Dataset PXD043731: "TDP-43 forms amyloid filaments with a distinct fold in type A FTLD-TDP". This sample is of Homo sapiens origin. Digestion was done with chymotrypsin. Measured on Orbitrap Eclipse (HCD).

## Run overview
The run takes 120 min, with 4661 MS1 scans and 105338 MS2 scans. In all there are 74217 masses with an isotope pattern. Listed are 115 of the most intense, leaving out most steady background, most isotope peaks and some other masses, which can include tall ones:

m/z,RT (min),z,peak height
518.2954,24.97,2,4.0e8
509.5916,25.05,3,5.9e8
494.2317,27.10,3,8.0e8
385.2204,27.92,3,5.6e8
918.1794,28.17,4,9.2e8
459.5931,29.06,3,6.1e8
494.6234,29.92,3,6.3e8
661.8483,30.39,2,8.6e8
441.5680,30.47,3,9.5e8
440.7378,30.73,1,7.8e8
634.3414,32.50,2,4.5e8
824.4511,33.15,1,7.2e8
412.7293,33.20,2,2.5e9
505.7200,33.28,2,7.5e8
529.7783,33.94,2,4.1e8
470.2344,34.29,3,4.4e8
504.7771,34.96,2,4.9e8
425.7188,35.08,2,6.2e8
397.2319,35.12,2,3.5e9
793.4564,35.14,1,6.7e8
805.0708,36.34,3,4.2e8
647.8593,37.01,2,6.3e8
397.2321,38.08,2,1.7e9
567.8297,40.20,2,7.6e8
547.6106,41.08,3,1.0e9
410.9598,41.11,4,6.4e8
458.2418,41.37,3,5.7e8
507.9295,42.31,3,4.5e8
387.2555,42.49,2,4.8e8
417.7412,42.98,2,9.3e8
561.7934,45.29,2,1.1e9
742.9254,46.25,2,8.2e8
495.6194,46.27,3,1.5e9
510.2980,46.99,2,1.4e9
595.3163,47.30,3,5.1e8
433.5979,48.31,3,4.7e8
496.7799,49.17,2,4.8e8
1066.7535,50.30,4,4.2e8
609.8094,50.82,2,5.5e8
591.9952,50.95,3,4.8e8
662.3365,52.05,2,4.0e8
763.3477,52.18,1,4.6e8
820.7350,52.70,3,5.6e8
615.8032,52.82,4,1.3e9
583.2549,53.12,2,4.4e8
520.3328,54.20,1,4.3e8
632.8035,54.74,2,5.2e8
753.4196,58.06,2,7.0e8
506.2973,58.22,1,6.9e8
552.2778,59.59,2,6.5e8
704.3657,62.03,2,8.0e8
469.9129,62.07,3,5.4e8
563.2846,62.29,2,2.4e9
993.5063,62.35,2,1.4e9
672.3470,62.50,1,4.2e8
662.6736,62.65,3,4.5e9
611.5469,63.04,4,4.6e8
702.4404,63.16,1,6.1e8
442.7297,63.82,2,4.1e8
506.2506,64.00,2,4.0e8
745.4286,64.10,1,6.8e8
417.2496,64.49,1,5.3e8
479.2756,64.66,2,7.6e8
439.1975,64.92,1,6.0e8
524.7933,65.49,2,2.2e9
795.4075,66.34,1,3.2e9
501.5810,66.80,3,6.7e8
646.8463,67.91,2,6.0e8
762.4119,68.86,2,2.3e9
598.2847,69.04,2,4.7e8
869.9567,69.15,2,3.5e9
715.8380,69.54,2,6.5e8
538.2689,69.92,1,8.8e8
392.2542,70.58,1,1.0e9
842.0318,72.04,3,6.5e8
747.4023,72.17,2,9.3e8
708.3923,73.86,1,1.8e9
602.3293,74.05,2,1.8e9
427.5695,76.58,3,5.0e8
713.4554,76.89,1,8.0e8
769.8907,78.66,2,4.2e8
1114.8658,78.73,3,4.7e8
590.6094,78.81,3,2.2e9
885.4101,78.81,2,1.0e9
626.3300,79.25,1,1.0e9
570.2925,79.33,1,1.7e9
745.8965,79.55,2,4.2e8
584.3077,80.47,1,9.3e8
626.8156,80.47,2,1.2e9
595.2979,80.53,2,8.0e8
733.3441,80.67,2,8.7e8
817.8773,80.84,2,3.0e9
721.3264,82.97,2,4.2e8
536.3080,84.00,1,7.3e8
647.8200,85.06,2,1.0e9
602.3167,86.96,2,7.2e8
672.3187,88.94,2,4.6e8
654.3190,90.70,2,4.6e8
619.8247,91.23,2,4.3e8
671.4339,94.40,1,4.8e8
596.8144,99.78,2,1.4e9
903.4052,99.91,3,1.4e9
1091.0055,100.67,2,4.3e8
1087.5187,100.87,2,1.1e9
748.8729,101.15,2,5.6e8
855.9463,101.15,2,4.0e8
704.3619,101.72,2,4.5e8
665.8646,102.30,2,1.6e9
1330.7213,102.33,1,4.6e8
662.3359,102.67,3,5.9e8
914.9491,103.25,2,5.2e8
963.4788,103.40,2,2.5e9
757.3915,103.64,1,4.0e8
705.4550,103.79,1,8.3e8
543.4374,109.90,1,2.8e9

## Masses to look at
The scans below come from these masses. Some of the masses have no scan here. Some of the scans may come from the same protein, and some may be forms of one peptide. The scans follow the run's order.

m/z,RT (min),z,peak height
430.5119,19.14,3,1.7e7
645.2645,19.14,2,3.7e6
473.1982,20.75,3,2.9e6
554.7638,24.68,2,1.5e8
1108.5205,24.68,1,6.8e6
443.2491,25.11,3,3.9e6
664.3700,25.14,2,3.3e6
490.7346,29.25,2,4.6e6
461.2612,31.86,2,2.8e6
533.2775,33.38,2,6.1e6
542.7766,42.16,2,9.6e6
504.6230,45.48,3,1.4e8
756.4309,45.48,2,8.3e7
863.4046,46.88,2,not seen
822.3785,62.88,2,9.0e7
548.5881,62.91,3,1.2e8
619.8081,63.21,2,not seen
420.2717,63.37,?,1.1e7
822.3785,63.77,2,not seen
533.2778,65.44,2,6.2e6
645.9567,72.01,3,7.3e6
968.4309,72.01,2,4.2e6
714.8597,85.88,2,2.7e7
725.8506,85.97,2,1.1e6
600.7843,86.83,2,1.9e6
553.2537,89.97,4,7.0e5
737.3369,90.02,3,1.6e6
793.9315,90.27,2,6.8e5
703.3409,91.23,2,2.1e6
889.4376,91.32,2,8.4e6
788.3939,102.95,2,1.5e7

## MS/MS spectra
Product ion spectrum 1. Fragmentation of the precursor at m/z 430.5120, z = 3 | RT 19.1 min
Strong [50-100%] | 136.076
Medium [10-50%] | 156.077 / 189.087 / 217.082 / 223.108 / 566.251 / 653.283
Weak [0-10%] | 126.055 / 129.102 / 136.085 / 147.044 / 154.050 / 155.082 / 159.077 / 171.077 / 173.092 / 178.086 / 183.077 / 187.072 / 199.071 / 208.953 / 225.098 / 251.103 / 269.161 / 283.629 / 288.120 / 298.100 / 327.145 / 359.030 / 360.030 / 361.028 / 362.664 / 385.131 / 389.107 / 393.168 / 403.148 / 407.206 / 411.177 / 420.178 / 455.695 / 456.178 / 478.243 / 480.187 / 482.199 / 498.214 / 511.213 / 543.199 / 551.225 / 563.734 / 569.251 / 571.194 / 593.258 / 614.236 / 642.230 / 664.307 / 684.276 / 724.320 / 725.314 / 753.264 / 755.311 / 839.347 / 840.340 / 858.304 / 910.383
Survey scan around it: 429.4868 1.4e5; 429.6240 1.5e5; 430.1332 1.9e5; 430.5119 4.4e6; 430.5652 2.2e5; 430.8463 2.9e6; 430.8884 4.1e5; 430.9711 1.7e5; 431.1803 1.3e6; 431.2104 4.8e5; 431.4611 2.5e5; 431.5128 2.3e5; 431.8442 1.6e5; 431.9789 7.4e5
Peptide call: YSEADASHC[+57.0215]IH, probability 99%
Protein: Calcium/calmodulin-dependent protein kinase type II subunit gamma (CAMK2G, Q13555)
Assignments:
Y immonium	136.076
y1+	156.077
int. AS	159.077
int. AD	187.072
int. SE-CO	189.087
int. SE-H2O	199.071
int. SE	217.082
a2+	223.108
int. SH	225.098
b2+	251.103
y2+	269.161
y4++	283.629
int. SEA	288.120
y5++	327.145
y6++	362.664
int. SHC[+57.0215]	385.131
int. SEAD	403.148
y7++	420.178
y8++	455.695
int. SHC[+57.0215]I	498.214
y9-H2O++	511.213
y10++	563.734
y4+	566.251
y5+	653.283
y6+	724.320
y7+	839.347
y8+	910.383

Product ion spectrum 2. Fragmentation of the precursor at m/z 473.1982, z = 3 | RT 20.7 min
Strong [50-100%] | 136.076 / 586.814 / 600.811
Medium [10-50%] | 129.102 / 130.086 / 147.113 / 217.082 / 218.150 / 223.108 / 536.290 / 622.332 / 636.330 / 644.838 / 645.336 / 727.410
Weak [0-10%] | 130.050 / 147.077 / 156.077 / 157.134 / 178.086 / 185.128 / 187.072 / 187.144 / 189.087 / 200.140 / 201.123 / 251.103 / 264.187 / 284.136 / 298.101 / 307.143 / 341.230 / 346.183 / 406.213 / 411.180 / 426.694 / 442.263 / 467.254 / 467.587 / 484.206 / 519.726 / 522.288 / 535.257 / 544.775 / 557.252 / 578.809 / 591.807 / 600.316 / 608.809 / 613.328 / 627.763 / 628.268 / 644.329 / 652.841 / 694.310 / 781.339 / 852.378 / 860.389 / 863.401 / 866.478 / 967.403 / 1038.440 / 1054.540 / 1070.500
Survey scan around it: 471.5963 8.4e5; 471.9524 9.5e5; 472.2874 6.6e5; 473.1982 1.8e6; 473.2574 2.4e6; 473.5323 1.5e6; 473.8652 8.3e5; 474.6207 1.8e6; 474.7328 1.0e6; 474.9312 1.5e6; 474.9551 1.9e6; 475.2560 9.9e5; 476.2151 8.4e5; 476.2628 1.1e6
Compared with scan 1, the neutral mass is about 128.06 Da heavier. Shared peaks include that scan's b2+. Shifted by that mass, divided by the ion's charge: that scan's y1+ to 284.136 (y2+ here), y4+ to 694.310 (y5+ here), y5+ to 781.339 (y6+ here), y6+ to 852.378 (y7+ here), y6++ to 426.694 (y7++ here).
Peptide call: YSEADASHC[+57.0215]IHQ, probability 99%
Protein: Calcium/calmodulin-dependent protein kinase type II subunit gamma (CAMK2G, Q13555)
Assignments:
y1-NH3+	130.050
Y immonium	136.076
y1+	147.077
a2+	223.108
b2+	251.103
y2+	284.136
int. HC[+57.0215]I	411.180
y7++	426.694
y8++	484.206
y9++	519.726
y4+	557.252
y11++	627.763
y11++ M+1	628.268
y5+	694.310
y6+	781.339
y7+	852.378
y8+	967.403
y9+	1038.440

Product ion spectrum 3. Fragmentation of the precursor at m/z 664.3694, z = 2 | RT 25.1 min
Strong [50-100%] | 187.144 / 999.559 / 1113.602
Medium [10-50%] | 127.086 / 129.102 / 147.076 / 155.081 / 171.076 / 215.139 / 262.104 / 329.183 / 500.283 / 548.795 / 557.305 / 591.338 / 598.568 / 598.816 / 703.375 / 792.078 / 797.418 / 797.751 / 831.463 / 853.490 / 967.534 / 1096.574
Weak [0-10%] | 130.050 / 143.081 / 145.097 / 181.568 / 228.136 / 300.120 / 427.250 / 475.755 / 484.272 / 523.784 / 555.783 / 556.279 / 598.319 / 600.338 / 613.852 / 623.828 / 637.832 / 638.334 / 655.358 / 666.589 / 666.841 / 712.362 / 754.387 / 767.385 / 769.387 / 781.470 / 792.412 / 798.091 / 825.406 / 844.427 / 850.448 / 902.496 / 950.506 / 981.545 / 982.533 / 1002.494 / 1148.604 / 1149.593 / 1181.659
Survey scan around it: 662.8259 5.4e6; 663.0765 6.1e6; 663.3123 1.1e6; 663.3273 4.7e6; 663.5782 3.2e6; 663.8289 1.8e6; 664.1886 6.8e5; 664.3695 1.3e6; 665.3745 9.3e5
Peptide call: TINPAKRITADQ, probability 99%
Protein: Calcium/calmodulin-dependent protein kinase type II subunit gamma (CAMK2G, Q13555)
Assignments:
y1-NH3+	130.050
y1+	147.076
a2+	187.144
b2+	215.139
int. IN	228.136
y2+	262.104
b3+	329.183
y9++	500.283
y10-NH3++	548.795
y10++	557.305
b11++	591.338
y11++	613.852
y6+	703.375
b7+	781.470
y7+	831.463
y9-H2O+	981.545
y9-NH3+	982.533
y9+	999.559
y10-NH3+	1096.574
y10+	1113.602
b11+	1181.659

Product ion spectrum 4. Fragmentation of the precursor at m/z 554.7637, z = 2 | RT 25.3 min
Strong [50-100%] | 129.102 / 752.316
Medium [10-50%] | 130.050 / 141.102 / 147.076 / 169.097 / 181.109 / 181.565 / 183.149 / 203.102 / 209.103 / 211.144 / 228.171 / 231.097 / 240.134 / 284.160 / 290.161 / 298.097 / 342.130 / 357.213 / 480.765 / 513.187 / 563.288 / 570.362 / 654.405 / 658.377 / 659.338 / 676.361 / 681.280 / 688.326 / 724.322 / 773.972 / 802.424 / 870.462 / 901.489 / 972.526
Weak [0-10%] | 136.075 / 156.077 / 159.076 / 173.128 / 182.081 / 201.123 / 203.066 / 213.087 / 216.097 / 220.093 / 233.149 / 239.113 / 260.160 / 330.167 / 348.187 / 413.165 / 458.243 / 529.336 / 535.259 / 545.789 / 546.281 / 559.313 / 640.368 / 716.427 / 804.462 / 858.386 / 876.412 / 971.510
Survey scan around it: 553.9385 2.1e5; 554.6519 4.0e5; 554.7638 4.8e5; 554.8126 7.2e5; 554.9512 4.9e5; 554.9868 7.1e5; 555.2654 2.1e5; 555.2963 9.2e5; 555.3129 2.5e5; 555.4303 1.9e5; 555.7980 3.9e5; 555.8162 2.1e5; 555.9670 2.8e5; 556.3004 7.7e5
Peptide call: HC[+57.0215]SGAPAAPLQ, probability 99%
Protein: Calcium/calmodulin-dependent protein kinase type II subunit gamma (CAMK2G, Q13555)
Assignments:
y1-NH3+	130.050
y1+	147.076
y2+	260.160
b2+	298.097
y3+	357.213
b5+	513.187
b7+	681.280
a8+	724.322
b8+	752.316
Apparently also in the isolation window: TEVKTVTVKISQKNS, charge 3, m/z 554.65; its peaks: y2+ 220.093, b2+ 231.097, b3+ 330.167, y3+ 348.187, b6+ 658.377, y6+ 676.361, y7+ 804.462

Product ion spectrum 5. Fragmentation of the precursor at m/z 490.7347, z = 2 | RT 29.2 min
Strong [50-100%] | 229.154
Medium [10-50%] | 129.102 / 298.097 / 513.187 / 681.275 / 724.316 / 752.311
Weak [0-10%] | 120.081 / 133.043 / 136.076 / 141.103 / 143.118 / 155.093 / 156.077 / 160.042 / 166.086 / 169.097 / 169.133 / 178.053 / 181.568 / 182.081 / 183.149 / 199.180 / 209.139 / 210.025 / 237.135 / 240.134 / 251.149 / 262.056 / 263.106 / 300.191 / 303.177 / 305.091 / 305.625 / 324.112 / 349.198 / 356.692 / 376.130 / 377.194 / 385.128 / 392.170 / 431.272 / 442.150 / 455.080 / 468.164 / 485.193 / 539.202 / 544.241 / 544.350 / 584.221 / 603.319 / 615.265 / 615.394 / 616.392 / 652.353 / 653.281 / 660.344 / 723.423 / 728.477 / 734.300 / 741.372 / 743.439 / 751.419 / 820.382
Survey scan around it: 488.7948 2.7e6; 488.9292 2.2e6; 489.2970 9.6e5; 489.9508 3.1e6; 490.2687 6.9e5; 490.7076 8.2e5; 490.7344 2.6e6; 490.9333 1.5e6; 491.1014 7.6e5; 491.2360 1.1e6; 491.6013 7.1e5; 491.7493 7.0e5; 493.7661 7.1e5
Compared with scan 4, this peptide measures about 128.06 Da lighter. Shared peaks include scan 4's b2+, b5+, b7+ and b8+. Moved by the same mass: scan 4's y3+ to 229.154 (y2+ here).
Peptide call: HC[+57.0215]SGAPAAPL, probability 99%
Protein: Calcium/calmodulin-dependent protein kinase type II subunit gamma (CAMK2G, Q13555)
Assignments:
C(cam) immonium	133.043
int. AP-CO	141.103
int. AP	169.097
y2+	229.154
int. APA	240.134
b2+	298.097
y3+	300.191
int. C[+57.0215]SG	305.091
b6++	305.625
int. C[+57.0215]SGA	376.130
b3+	385.128
b4+	442.150
a5+	485.193
b5+	513.187
a7+	653.281
b7+	681.275
a8+	724.316
b8-H2O+	734.300
b8+	752.311

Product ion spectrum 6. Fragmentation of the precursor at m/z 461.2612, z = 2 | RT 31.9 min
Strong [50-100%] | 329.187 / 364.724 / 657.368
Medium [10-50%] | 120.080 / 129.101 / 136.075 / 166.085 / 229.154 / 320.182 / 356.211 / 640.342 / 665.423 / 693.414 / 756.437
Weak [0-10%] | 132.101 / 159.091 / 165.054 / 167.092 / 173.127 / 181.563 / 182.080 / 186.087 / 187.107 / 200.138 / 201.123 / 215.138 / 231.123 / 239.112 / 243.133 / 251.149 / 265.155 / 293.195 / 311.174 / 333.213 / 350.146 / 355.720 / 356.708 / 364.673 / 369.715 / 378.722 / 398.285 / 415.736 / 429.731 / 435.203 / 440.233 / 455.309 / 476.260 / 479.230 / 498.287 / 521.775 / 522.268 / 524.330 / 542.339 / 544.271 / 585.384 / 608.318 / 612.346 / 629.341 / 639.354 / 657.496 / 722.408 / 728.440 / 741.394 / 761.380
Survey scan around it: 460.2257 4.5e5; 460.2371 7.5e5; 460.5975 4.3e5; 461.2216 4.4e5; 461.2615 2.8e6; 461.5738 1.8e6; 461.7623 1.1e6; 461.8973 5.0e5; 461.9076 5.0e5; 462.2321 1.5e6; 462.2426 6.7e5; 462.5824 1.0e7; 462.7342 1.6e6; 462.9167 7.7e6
Peptide call: RKLGSDVF, probability 95%
Protein: Calcium-independent phospholipase A2-gamma (PNPLA8, Q9NP80)
Assignments:
F immonium	120.080
y1+	166.085
y2+	265.155
b6-H2O++	320.182
b6++	329.187
b7-H2O++	369.715
b7++	378.722
b3+	398.285
b4+	455.309
b5-H2O+	524.330
b5+	542.339
b6-H2O+	639.354
b6-NH3+	640.342
b6+	657.368
a7+	728.440
b7+	756.437

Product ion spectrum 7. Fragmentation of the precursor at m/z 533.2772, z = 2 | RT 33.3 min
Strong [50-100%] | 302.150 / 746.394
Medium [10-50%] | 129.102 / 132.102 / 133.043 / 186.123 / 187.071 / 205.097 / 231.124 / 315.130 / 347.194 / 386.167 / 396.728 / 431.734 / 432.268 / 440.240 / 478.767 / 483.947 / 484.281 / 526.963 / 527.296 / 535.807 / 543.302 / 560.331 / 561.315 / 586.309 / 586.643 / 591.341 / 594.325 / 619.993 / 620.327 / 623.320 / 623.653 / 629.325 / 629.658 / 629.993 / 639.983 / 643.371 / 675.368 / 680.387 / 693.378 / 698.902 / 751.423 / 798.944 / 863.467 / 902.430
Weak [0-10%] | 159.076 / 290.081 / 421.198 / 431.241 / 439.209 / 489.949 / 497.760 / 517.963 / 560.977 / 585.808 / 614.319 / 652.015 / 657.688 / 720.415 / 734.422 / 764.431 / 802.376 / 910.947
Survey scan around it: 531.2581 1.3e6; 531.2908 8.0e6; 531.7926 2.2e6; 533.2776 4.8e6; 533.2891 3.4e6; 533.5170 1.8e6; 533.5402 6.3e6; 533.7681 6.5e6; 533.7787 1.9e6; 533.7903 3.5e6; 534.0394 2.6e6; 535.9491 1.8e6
Peptide call: ADQALKHPW, probability 99%
Protein: Calcium/calmodulin-dependent protein kinase type II subunit gamma (CAMK2G, Q13555)
Assignments:
a2+	159.076
b2+	187.071
y1+	205.097
y2+	302.150
b3+	315.130
b4+	386.167
y3-H2O+	421.198
y7-NH3++	431.734
y3+	439.209
y8++	497.760
y5+	680.387
b7-H2O+	746.394
y6+	751.423

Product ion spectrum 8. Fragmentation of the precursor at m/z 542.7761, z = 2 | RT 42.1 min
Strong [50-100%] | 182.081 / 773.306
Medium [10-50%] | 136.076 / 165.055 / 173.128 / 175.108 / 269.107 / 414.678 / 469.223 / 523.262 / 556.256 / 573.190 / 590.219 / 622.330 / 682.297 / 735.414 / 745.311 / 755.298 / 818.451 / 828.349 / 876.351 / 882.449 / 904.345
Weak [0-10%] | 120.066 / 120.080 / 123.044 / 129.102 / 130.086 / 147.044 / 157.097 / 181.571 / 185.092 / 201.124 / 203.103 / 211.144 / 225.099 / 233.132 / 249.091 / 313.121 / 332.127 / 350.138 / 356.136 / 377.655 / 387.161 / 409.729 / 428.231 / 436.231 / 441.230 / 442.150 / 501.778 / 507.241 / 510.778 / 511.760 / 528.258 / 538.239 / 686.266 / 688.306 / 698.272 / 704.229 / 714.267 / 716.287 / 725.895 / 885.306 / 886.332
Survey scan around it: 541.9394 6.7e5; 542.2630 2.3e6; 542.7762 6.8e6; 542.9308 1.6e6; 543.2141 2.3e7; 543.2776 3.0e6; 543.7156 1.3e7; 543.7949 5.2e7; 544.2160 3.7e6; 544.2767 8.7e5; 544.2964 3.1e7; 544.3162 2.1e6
Peptide call: TTM[+15.9949]LVSRNF, probability 99%
Protein: Calcium/calmodulin-dependent protein kinase type II subunit gamma (CAMK2G, Q13555)
Assignments:
F immonium	120.080
a2+	175.108
b2-H2O+	185.092
b2+	203.103
b3-H2O+	332.127
b3+	350.138
y3+	436.231
p-CH4SO++	510.778
y4+	523.262
y5+	622.330
y6+	735.414
y7-CH4SO+	818.451
y7+	882.449

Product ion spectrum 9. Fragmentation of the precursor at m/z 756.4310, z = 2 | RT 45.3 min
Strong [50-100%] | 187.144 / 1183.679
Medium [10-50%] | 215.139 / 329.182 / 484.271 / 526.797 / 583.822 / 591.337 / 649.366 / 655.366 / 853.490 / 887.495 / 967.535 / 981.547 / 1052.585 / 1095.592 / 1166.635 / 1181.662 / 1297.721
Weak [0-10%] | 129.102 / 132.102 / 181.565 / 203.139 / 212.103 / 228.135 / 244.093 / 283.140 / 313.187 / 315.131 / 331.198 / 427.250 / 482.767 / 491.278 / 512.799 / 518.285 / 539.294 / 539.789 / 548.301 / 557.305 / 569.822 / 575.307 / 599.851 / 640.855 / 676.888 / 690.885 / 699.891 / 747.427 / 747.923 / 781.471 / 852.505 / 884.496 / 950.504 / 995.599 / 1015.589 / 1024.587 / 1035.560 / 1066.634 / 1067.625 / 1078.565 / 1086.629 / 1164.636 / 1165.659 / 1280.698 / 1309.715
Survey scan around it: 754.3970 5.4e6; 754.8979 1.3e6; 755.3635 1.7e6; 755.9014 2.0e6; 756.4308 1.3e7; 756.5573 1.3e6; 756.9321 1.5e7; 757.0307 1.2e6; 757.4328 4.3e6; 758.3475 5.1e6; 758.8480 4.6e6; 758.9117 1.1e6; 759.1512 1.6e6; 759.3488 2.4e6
Compared with scan 3, the neutral mass is about 184.12 Da heavier. The peaks in common include scan 3's b2+, b3+, b7+, b11+ and b11++. Shifted by that mass: scan 3's y1+ to 331.198 (y3+ here), y6+ to 887.495 (y8+ here), y7+ to 1015.589 (y9+ here), y9+ to 1183.679 (y11+ here), y10+ to 1297.721 (y12+ here).
Peptide call: TINPAKRITADQAL, probability 99%
Protein: Calcium/calmodulin-dependent protein kinase type II subunit gamma (CAMK2G, Q13555)
Assignments:
y1+	132.102
a2+	187.144
y2+	203.139
int. NP	212.103
b2+	215.139
int. IN	228.135
int. DQ	244.093
int. NPA	283.140
y3-H2O+	313.187
int. ADQ	315.131
b3+	329.182
y3+	331.198
b11++	591.337
y12-NH3++	640.855
y12++	649.366
b12++	655.366
b13++	690.885
p-H2O++	747.427
p-NH3++	747.923
b7+	781.471
y8+	887.495
b9+	995.599
y9+	1015.589
b10+	1066.634
y10+	1086.629
b11-NH3+	1164.636
y11-H2O+	1165.659
b11+	1181.662
y11+	1183.679
y12-NH3+	1280.698
y12+	1297.721
b12+	1309.715

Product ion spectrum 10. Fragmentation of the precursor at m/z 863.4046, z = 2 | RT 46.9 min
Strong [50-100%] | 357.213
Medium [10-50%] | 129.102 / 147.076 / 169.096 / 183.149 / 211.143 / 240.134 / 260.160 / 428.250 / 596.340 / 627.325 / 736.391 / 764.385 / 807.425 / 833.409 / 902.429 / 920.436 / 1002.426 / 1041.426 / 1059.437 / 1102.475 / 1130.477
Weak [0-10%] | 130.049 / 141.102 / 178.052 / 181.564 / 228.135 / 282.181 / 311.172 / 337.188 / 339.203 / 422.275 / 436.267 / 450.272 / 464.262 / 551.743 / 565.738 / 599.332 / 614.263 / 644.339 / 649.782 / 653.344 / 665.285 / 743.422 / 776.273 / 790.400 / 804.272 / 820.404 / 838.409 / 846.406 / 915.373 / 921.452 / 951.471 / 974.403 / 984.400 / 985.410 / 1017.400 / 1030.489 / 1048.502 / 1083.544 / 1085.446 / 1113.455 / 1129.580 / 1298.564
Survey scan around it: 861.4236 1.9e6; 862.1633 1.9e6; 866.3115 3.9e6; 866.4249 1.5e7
Compared with scan 4, the neutral mass is about 617.28 Da heavier. The peaks in common include scan 4's y1+, y2+ and y3+. Shifted by that mass: scan 4's b2+ to 915.373 (b7+ here), b5+ to 1130.477 (b10+ here), b7+ to 1298.564 (b12+ here).
Peptide call: LNVHYHC[+47.9847]SGAPAAPLQ, probability 90%
Protein: Calcium/calmodulin-dependent protein kinase type II subunit gamma (CAMK2G, Q13555)
Assignments:
y1-NH3+	130.049
int. AP-CO	141.102
y1+	147.076
int. AP	169.096
int. PL-CO	183.149
int. PL	211.143
b2+	228.135
int. APA	240.134
y2+	260.160
int. APL	282.181
int. APAA	311.172
int. PAAP	337.188
y3-H2O+	339.203
y3+	357.213
y4+	428.250
a4+	436.267
int. PAAPL	450.272
b4+	464.262
b10++	565.738
y6+	596.340
a5+	599.332
b11++	614.263
b5+	627.325
b12++	649.782
a6+	736.391
b6+	764.385
b7+	915.373
b8-H2O+	984.400
b9-H2O+	1041.426
b9+	1059.437
a10+	1102.475
b10+	1130.477
b12+	1298.564

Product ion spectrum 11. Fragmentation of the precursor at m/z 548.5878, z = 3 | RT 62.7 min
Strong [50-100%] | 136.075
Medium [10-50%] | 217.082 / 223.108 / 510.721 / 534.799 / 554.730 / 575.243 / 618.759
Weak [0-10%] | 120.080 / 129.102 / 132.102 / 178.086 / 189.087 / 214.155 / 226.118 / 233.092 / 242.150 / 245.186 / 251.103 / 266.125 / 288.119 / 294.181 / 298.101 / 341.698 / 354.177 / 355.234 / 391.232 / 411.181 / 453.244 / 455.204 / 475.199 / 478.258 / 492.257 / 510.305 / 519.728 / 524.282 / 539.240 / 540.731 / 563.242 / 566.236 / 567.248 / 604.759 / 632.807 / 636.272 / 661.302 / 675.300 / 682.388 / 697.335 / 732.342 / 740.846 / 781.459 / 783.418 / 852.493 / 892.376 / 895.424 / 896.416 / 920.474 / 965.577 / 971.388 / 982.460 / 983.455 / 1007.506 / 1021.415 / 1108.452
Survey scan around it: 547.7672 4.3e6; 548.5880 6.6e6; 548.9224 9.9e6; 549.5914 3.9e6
Compared with scan 2, the neutral mass is about 226.17 Da heavier. Recurring here: scan 2's b2+. Shifted by that mass, divided by the ion's charge: that scan's y2+ to 510.305 (y4+ here), y4+ to 783.418 (y6+ here), y5+ to 920.474 (y7+ here), y6+ to 1007.506 (y8+ here), y9++ to 632.807 (y11++ here).
Peptide call: YSEADASHC[+57.0215]IHQIL, probability 99%
Protein: Calcium/calmodulin-dependent protein kinase type II subunit gamma (CAMK2G, Q13555)
Assignments:
y1+	132.102
Y immonium	136.075
int. SE-CO	189.087
int. QI-CO	214.155
int. SE	217.082
a2+	223.108
b2-H2O+	233.092
int. QI	242.150
y2+	245.186
b2+	251.103
int. HQ	266.125
int. SEA	288.119
y3-H2O+	355.234
int. HC[+57.0215]I	411.181
y4+	510.305
int. C[+57.0215]IHQ	539.240
y11++	632.807
y12++	697.335
y13-NH3++	732.342
y13++	740.846
y6+	783.418
y7+	920.474
y8+	1007.506

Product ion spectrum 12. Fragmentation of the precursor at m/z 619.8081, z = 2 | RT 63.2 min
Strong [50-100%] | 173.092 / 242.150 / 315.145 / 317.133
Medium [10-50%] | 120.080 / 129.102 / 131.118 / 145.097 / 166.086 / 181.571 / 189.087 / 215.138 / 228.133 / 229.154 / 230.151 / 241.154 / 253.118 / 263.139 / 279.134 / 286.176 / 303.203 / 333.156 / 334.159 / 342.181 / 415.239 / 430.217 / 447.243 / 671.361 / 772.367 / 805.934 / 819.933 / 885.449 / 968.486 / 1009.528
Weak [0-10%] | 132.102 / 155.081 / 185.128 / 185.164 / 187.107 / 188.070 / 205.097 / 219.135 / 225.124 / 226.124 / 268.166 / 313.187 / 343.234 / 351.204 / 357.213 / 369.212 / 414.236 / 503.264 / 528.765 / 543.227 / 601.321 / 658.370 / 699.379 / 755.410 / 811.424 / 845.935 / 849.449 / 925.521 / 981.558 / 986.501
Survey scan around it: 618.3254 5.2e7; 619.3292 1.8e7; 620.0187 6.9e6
Peptide call: TKIC[+57.0215]DPGLTSF, probability 99%
Protein: Calcium/calmodulin-dependent protein kinase type II subunit gamma (CAMK2G, Q13555)
Assignments:
F immonium	120.080
y1+	166.086
b2+	230.151
y2+	253.118
b3+	343.234
b4+	503.264
b7+	772.367
b8+	885.449
b9-H2O+	968.486
b9+	986.501

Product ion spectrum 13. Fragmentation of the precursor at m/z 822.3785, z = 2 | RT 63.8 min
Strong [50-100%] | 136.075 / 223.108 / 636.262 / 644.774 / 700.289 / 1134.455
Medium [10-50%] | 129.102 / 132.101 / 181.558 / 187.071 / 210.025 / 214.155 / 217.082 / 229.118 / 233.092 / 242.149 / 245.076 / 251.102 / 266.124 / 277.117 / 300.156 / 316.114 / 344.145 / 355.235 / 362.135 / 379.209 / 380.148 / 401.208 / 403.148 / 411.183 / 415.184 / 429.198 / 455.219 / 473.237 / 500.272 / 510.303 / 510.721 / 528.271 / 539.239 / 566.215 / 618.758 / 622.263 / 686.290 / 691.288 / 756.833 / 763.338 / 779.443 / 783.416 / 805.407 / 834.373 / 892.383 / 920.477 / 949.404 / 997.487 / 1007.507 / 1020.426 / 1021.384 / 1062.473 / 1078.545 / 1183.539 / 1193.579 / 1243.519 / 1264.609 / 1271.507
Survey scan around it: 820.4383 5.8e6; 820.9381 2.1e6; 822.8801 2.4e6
The same neutral mass as scan 11, in a different charge state. The peaks in common include that scan's b2+, y1+, y4+, y6+, y7+ and y8+.
Peptide call: YSEADASHC[+57.0215]IHQIL, probability 99%
Protein: Calcium/calmodulin-dependent protein kinase type II subunit gamma (CAMK2G, Q13555)
Assignments:
y1+	132.101
Y immonium	136.075
int. AD	187.071
int. QI-CO	214.155
int. SE	217.082
a2+	223.108
b2-H2O+	233.092
int. QI	242.149
b2+	251.102
int. HQ	266.124
int. EAD	316.114
y3-H2O+	355.235
b3-H2O+	362.135
int. IHQ	379.209
b3+	380.148
int. SEAD	403.148
int. HC[+57.0215]I	411.183
y4+	510.303
int. C[+57.0215]IHQ	539.239
b5+	566.215
b11++	636.262
b12-H2O++	691.288
b12++	700.289
b13++	756.833
y6+	783.416
y7+	920.477
y8+	1007.507
b9+	1021.384
y9+	1078.545
b10+	1134.455
y10+	1193.579
a11+	1243.519
y11+	1264.609
b11+	1271.507

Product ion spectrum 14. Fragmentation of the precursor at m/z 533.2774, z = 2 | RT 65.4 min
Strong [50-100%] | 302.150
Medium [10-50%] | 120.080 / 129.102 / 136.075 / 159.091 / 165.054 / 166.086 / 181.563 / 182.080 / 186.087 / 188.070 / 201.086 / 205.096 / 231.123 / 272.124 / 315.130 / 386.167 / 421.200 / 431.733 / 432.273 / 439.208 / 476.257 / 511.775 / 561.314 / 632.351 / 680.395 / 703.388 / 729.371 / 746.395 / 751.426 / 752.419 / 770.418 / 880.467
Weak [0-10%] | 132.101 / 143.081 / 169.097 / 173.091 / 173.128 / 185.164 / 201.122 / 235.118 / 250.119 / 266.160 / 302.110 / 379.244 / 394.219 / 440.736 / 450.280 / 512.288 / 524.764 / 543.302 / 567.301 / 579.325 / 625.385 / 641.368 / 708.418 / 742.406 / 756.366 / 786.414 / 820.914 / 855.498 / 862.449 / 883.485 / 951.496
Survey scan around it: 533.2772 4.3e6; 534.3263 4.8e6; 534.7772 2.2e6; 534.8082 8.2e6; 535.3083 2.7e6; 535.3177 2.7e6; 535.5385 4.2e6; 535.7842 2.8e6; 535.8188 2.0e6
Same precursor as scan 7, but 32 min later. The peaks in common include scan 7's b3+, b4+, y1+, y2+, y3+, y5+ and y6+.
Peptide call: ADQALKHPW, probability 99%
Protein: Calcium/calmodulin-dependent protein kinase type II subunit gamma (CAMK2G, Q13555)
Assignments:
W immonium	159.091
y1+	205.096
y2+	302.150
b3+	315.130
int. LKH	379.244
b4+	386.167
y3-H2O+	421.200
y7-NH3++	431.733
y3+	439.208
int. ALKH	450.280
p-NH3++	524.764
y4+	567.301
y5+	680.395
b7-H2O+	746.395
y6+	751.426
y7-NH3+	862.449

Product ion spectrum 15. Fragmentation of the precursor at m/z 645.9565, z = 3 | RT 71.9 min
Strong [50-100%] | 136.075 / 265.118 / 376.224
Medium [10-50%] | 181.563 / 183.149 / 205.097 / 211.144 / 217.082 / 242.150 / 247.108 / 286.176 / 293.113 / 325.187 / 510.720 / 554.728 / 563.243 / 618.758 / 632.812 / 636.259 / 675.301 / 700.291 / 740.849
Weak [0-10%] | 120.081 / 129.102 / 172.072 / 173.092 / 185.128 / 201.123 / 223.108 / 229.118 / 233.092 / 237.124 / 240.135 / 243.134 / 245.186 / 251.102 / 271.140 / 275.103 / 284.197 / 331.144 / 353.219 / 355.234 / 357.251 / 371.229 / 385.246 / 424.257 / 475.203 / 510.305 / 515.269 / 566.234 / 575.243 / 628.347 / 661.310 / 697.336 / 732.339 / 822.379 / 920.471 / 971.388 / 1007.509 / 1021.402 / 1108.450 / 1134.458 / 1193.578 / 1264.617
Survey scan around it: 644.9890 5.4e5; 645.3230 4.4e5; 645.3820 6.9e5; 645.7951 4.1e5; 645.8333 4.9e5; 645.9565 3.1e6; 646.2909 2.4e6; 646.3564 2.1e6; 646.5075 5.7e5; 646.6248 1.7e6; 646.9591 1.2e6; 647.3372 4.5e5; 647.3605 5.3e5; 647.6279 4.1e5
Against scan 13, the neutral mass is about 292.11 Da heavier. Shared peaks include scan 13's y4+, y7+, y8+, y10+ and y11+.
Peptide call: EYYSEADASHC[+57.0215]IHQIL, probability 99%
Protein: Calcium/calmodulin-dependent protein kinase type II subunit gamma (CAMK2G, Q13555)
Assignments:
Y immonium	136.075
y2+	245.186
a2+	265.118
b2-H2O+	275.103
b2+	293.113
y3-H2O+	355.234
y4+	510.305
y11++	632.812
y12++	697.336
y13-NH3++	732.339
y13++	740.849
y14++	822.379
y7+	920.471
y8+	1007.509
y10+	1193.578
y11+	1264.617

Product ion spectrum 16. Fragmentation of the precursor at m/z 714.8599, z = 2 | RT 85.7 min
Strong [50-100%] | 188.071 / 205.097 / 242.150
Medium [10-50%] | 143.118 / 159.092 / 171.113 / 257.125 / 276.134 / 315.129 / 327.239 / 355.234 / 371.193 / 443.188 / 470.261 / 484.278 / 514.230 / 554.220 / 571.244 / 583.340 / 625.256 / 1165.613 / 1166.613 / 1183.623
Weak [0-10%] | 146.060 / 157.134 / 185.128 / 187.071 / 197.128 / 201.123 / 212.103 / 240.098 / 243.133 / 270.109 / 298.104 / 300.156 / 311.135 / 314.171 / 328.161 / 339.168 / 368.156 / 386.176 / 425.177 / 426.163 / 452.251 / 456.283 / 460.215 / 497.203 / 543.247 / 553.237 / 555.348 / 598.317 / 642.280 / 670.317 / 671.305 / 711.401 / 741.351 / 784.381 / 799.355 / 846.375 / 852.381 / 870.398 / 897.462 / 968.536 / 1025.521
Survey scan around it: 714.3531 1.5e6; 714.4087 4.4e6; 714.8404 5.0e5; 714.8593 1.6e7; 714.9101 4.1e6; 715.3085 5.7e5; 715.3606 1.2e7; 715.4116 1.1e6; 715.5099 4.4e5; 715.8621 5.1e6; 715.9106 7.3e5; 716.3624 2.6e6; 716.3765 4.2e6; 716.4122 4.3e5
Peptide call: GLAIEVQGEQQAW, probability 99%
Protein: Calcium/calmodulin-dependent protein kinase type II subunit gamma (CAMK2G, Q13555)
Assignments:
a2+	143.118
W immonium	159.092
b2+	171.113
y1+	205.097
b3+	242.150
y2+	276.134
int. AIE	314.171
int. QGE	315.129
a4+	327.239
int. QQA	328.161
b4+	355.234
int. QGEQ	443.188
a5+	456.283
int. IEVQ	470.261
b5+	484.278
a6+	555.348
b6+	583.340
b7+	711.401
y7+	846.375
b9+	897.462
b10+	1025.521

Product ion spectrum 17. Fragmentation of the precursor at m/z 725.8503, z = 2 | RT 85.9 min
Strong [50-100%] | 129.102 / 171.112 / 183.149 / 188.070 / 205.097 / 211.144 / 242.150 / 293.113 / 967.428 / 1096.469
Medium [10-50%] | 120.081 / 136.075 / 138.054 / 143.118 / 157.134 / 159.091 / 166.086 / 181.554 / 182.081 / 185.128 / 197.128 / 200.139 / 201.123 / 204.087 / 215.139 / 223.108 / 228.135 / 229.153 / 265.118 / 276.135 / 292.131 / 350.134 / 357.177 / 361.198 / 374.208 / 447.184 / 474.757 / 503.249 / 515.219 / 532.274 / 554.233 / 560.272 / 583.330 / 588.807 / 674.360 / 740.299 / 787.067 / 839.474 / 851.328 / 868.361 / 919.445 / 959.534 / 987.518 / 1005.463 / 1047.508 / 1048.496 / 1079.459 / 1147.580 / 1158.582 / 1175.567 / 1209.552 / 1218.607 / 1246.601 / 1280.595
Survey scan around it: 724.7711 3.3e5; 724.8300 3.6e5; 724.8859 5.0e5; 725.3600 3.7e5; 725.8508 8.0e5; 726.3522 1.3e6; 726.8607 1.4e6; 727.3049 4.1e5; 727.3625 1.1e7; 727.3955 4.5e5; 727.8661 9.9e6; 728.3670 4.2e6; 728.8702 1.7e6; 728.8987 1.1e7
Relative to scan 16, this peptide measures about 21.98 Da heavier. The peaks in common include that scan's b2+, b3+, y1+ and y2+. Shifted by that mass: that scan's b9+ to 919.445, b10+ to 1047.508, y7+ to 868.361.
Peptide call: GLAIEVQGEQQAW with a sodium ion in place of a proton (+21.982 Da); the site is not settled, probability 90%
Protein: Calcium/calmodulin-dependent protein kinase type II subunit gamma (CAMK2G, Q13555)
Assignments:
a2+	143.118
W immonium	159.091
b2+	171.112
y1+	205.097
b3+	242.150
y2+	276.135
int. EVQ	357.177
y4-NH3+	515.219
y6+	740.299
y7-NH3+	851.328
y7+	868.361
b9+	919.445
y8+	967.428
b10+	1047.508
y9+	1096.469
a11+	1147.580
b11+	1175.567
y10+	1209.552
a12+	1218.607
b12+	1246.601
y11+	1280.595

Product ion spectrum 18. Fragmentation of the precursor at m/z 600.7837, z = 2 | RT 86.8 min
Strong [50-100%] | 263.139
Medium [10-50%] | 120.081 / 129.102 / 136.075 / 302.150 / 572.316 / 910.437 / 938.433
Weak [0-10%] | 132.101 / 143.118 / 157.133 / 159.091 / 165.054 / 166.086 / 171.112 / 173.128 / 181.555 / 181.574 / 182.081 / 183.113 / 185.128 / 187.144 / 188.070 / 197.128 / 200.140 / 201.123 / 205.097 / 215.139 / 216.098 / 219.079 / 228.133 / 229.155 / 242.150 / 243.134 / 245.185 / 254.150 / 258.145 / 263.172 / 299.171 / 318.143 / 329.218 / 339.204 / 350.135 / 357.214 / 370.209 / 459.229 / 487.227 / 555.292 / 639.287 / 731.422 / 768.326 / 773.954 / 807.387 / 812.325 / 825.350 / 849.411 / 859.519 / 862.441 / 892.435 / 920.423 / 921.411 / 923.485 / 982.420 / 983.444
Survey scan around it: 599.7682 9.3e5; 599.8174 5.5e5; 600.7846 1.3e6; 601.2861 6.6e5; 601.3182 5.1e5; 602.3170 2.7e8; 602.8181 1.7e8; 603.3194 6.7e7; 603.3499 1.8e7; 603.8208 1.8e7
Peptide call: KTDMYEGLPF, probability 95%
Protein: Calcium-independent phospholipase A2-gamma (PNPLA8, Q9NP80)
Assignments:
F immonium	120.081
Y immonium	136.075
int. GL-CO	143.118
y1+	166.086
int. GL	171.112
y2+	263.139
int. YEG	350.135
b5+	639.287
b6+	768.326
b7+	825.350
a8+	910.437
b8-H2O+	920.423
b8-NH3+	921.411
b8+	938.433

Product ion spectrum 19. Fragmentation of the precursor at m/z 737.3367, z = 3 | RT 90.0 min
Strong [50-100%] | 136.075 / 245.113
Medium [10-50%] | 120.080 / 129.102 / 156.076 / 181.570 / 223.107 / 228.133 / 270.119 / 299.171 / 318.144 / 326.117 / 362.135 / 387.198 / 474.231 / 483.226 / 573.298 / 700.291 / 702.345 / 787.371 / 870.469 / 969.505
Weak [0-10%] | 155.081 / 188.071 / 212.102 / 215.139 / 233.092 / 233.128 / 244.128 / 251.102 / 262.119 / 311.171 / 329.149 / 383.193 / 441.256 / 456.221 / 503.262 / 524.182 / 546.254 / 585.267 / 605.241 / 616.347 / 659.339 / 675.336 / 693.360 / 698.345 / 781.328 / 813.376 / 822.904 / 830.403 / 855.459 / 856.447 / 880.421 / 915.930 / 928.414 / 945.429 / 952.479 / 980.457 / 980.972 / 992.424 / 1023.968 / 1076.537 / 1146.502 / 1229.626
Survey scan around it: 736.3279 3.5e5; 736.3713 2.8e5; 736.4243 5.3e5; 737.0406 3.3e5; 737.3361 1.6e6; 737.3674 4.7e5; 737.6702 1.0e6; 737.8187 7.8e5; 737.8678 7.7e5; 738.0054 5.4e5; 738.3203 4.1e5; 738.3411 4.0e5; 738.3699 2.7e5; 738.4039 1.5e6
Compared with scan 13, the neutral mass is about 566.25 Da heavier. The peaks in common include that scan's b2+ and b12++. Shifted by that mass: scan 13's y1+ to 698.345 (y6+ here), y4+ to 1076.537 (y9+ here).
Peptide call: YSEADASHC[+57.0215]IHQILESVNH, probability 99%
Protein: Calcium/calmodulin-dependent protein kinase type II subunit gamma (CAMK2G, Q13555)
Assignments:
Y immonium	136.075
y1+	156.076
a2+	223.107
b2-H2O+	233.092
b2+	251.102
y2+	270.119
b3-H2O+	362.135
y4+	456.221
y5+	585.267
y11++	675.336
y6+	698.345
b12++	700.291
y13++	787.371
b14++	813.376
y14++	822.904
y15++	880.421
y16++	915.930
y17++	980.457
y18++	1023.968
y9+	1076.537

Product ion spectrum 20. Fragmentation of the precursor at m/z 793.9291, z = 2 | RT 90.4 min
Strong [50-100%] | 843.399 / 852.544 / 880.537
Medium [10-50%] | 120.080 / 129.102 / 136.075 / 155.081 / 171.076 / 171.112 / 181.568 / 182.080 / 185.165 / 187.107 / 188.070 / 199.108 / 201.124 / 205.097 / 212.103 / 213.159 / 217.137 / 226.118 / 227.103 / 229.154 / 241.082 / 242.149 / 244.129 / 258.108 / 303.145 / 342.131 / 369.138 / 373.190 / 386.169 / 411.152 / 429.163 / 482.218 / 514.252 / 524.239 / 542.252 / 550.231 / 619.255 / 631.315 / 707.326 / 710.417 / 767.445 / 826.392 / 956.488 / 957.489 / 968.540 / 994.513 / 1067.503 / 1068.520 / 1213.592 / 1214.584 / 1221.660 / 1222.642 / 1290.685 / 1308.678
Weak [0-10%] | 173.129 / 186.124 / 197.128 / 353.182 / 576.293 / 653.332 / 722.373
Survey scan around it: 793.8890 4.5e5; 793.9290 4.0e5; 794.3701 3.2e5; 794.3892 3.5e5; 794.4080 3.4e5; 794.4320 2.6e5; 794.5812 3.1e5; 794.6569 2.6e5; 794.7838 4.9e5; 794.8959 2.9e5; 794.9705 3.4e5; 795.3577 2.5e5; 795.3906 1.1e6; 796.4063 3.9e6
Peptide call: RVVAQGVGIPEDSIF, probability 80%; alternatively something else, probability 20%
Protein: Protein AMBP (AMBP, P02760), if the peptide is right
Assignments:
F immonium	120.080
int. PED	342.131
int. PEDS	429.163
y6+	707.326
b7+	710.417
b8+	767.445
b9+	880.537
y12-H2O+	1214.584
b12+	1221.660
b13-H2O+	1290.685
b13+	1308.678

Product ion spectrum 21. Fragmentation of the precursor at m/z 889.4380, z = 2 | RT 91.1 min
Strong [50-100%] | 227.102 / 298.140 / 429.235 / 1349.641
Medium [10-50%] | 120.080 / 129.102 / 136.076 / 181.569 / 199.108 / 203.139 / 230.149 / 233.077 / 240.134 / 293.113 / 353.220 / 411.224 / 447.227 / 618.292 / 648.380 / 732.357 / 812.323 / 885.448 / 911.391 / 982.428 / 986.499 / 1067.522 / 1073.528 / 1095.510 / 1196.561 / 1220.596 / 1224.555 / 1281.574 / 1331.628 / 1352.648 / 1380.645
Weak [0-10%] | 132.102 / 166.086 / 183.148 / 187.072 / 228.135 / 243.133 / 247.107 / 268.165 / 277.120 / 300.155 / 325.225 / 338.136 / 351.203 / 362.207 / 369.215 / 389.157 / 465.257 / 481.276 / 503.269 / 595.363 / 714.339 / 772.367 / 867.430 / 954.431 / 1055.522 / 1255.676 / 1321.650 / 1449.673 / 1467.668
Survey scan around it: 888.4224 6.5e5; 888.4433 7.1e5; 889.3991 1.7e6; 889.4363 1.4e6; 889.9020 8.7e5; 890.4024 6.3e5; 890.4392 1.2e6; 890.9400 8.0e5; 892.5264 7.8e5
Relative to scan 12, this peptide measures about 539.26 Da heavier. The peaks in common include scan 12's b2+, b4+, b7+, b8+ and b9+.
Peptide call: TKIC[+57.0215]DPGLTSFEPEAL, probability 99%
Protein: Calcium/calmodulin-dependent protein kinase type II subunit gamma (CAMK2G, Q13555)
Assignments:
F immonium	120.080
y1+	132.102
y2+	203.139
b2+	230.149
int. PGL	268.165
int. PEA	298.140
b3-H2O+	325.225
int. PGLT	369.215
y4-H2O+	411.224
y4+	429.235
b4+	503.269
b5+	618.292
b7+	772.367
b8-H2O+	867.430
b8+	885.448
b9+	986.499
b10-H2O+	1055.522
b10+	1073.528
b11+	1220.596
a12+	1321.650
b12-H2O+	1331.628
b12+	1349.641

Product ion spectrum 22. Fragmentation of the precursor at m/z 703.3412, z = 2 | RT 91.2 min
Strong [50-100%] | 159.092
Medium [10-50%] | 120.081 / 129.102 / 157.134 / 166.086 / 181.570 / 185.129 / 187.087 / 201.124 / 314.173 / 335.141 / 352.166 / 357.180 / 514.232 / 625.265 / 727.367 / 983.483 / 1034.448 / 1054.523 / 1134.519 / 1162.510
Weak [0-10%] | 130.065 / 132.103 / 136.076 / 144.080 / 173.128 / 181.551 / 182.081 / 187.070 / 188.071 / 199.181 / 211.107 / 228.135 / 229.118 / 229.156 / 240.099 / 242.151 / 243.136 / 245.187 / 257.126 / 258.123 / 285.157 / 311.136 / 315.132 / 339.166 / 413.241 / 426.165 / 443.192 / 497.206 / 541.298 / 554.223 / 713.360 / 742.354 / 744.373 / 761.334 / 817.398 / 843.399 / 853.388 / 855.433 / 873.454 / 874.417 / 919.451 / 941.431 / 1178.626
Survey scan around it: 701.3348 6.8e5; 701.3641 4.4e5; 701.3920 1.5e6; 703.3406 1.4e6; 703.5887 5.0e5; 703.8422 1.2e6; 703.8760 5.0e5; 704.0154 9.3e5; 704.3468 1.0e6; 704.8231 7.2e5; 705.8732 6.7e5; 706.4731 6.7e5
Peptide call: AIEVQGEQQAWF, probability 99%
Protein: Calcium/calmodulin-dependent protein kinase type II subunit gamma (CAMK2G, Q13555)
Assignments:
F immonium	120.081
a2+	157.134
W immonium	159.092
y1+	166.086
b2+	185.129
int. GE	187.070
int. EV-CO	201.124
int. EV-H2O	211.107
int. VQ	228.135
int. EV	229.118
int. IE	243.136
int. QQ	257.126
int. AW	258.123
int. VQG	285.157
b3+	314.173
int. QGE	315.132
int. EVQ-H2O	339.166
y2+	352.166
int. EVQ	357.180
b4+	413.241
int. QGEQ	443.192
b5+	541.298
b7+	727.367
b8+	855.433
b9+	983.483
b10+	1054.523

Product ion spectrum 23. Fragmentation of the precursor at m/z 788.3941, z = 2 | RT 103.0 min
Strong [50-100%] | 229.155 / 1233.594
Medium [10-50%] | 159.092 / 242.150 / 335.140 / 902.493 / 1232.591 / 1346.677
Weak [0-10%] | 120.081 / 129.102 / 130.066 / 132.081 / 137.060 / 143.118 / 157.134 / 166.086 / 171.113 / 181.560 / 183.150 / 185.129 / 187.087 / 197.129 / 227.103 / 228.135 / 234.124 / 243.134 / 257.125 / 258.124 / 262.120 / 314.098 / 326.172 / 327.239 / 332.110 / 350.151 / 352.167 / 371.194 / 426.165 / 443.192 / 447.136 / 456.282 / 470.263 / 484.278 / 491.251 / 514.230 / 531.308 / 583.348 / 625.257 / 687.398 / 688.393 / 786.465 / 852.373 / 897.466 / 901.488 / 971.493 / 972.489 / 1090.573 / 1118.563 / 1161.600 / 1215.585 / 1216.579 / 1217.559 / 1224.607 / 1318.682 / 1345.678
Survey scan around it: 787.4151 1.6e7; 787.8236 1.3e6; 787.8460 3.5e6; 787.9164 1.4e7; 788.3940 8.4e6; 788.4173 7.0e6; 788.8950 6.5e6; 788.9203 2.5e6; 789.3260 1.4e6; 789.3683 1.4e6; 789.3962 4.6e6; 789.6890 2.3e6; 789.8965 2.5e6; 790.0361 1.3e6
Relative to scan 16, this peptide measures about 147.07 Da heavier. Recurring here: scan 16's b2+, b3+, b5+, b6+ and b9+. Shifted by that mass: that scan's y1+ to 352.167 (y2+ here).
Peptide call: GLAIEVQGEQQAWF, probability 98%
Protein: Calcium/calmodulin-dependent protein kinase type II subunit gamma (CAMK2G, Q13555)
Assignments:
F immonium	120.081
a2+	143.118
W immonium	159.092
y1+	166.086
b2+	171.113
b3+	242.150
y2+	352.167
a5+	456.282
b5+	484.278
b6+	583.348
b9+	897.466
Apparently also in the isolation window: NFIRGVVDSEDLPL, charge 2, m/z 787.41; its peaks: y2+ 229.155, b2+ 262.120, b4+ 531.308, b6+ 687.398, b7+ 786.465, b8+ 901.488, b11+ 1232.591, b12+ 1345.678

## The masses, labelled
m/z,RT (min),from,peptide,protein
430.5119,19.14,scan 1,YSEADASHC[+57.0215]IH,CAMK2G
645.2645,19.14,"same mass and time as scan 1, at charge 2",YSEADASHC[+57.0215]IH,CAMK2G
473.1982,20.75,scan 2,YSEADASHC[+57.0215]IHQ,CAMK2G
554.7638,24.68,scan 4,HC[+57.0215]SGAPAAPLQ,CAMK2G
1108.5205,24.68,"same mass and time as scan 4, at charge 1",HC[+57.0215]SGAPAAPLQ,CAMK2G
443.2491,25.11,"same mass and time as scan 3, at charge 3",TINPAKRITADQ,CAMK2G
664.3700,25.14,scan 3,TINPAKRITADQ,CAMK2G
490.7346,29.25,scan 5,HC[+57.0215]SGAPAAPL,CAMK2G
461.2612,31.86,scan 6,RKLGSDVF,PNPLA8
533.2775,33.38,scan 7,ADQALKHPW,CAMK2G
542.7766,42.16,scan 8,TTM[+15.9949]LVSRNF,CAMK2G
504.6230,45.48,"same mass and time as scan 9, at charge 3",TINPAKRITADQAL,CAMK2G
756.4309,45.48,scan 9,TINPAKRITADQAL,CAMK2G
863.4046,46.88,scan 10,LNVHYHC[+47.9847]SGAPAAPLQ,CAMK2G
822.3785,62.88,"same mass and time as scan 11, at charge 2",YSEADASHC[+57.0215]IHQIL,CAMK2G
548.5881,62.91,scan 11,YSEADASHC[+57.0215]IHQIL,CAMK2G
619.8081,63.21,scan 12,TKIC[+57.0215]DPGLTSF,CAMK2G
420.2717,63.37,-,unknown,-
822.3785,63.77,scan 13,YSEADASHC[+57.0215]IHQIL,CAMK2G
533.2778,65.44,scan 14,ADQALKHPW,CAMK2G
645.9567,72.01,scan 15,EYYSEADASHC[+57.0215]IHQIL,CAMK2G
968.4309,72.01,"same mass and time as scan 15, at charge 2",EYYSEADASHC[+57.0215]IHQIL,CAMK2G
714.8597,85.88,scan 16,GLAIEVQGEQQAW,CAMK2G
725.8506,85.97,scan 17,GLAIEVQGEQQAW with a sodium ion in place of a proton (+21.982 Da); the site is not settled,CAMK2G
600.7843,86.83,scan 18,KTDMYEGLPF,PNPLA8
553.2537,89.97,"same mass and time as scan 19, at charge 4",YSEADASHC[+57.0215]IHQILESVNH,CAMK2G
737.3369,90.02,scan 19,YSEADASHC[+57.0215]IHQILESVNH,CAMK2G
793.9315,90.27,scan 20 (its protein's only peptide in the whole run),RVVAQGVGIPEDSIF (uncertain),"AMBP, if the peptide is right (rests on one peptide)"
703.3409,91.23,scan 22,AIEVQGEQQAWF,CAMK2G
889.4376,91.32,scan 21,TKIC[+57.0215]DPGLTSFEPEAL,CAMK2G
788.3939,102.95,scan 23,GLAIEVQGEQQAWF,CAMK2G

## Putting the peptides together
- Scans 1, 2, 3, 4, 5, 7, 8, 9, 10, 11, 12, 13, 14, 15, 16, 17, 19, 21, 22 and 23: 17 peptides of Calcium/calmodulin-dependent protein kinase type II subunit gamma (CAMK2G, Q13555). These scans cover residues 106-126, 159-172, 254-271, 306-314, 450-465 and 543-558 of its 558 residues.
- Scans 6 and 18: 2 peptides of Calcium-independent phospholipase A2-gamma (PNPLA8, Q9NP80). These scans cover residues 507-514 and 769-778 of its 782 residues.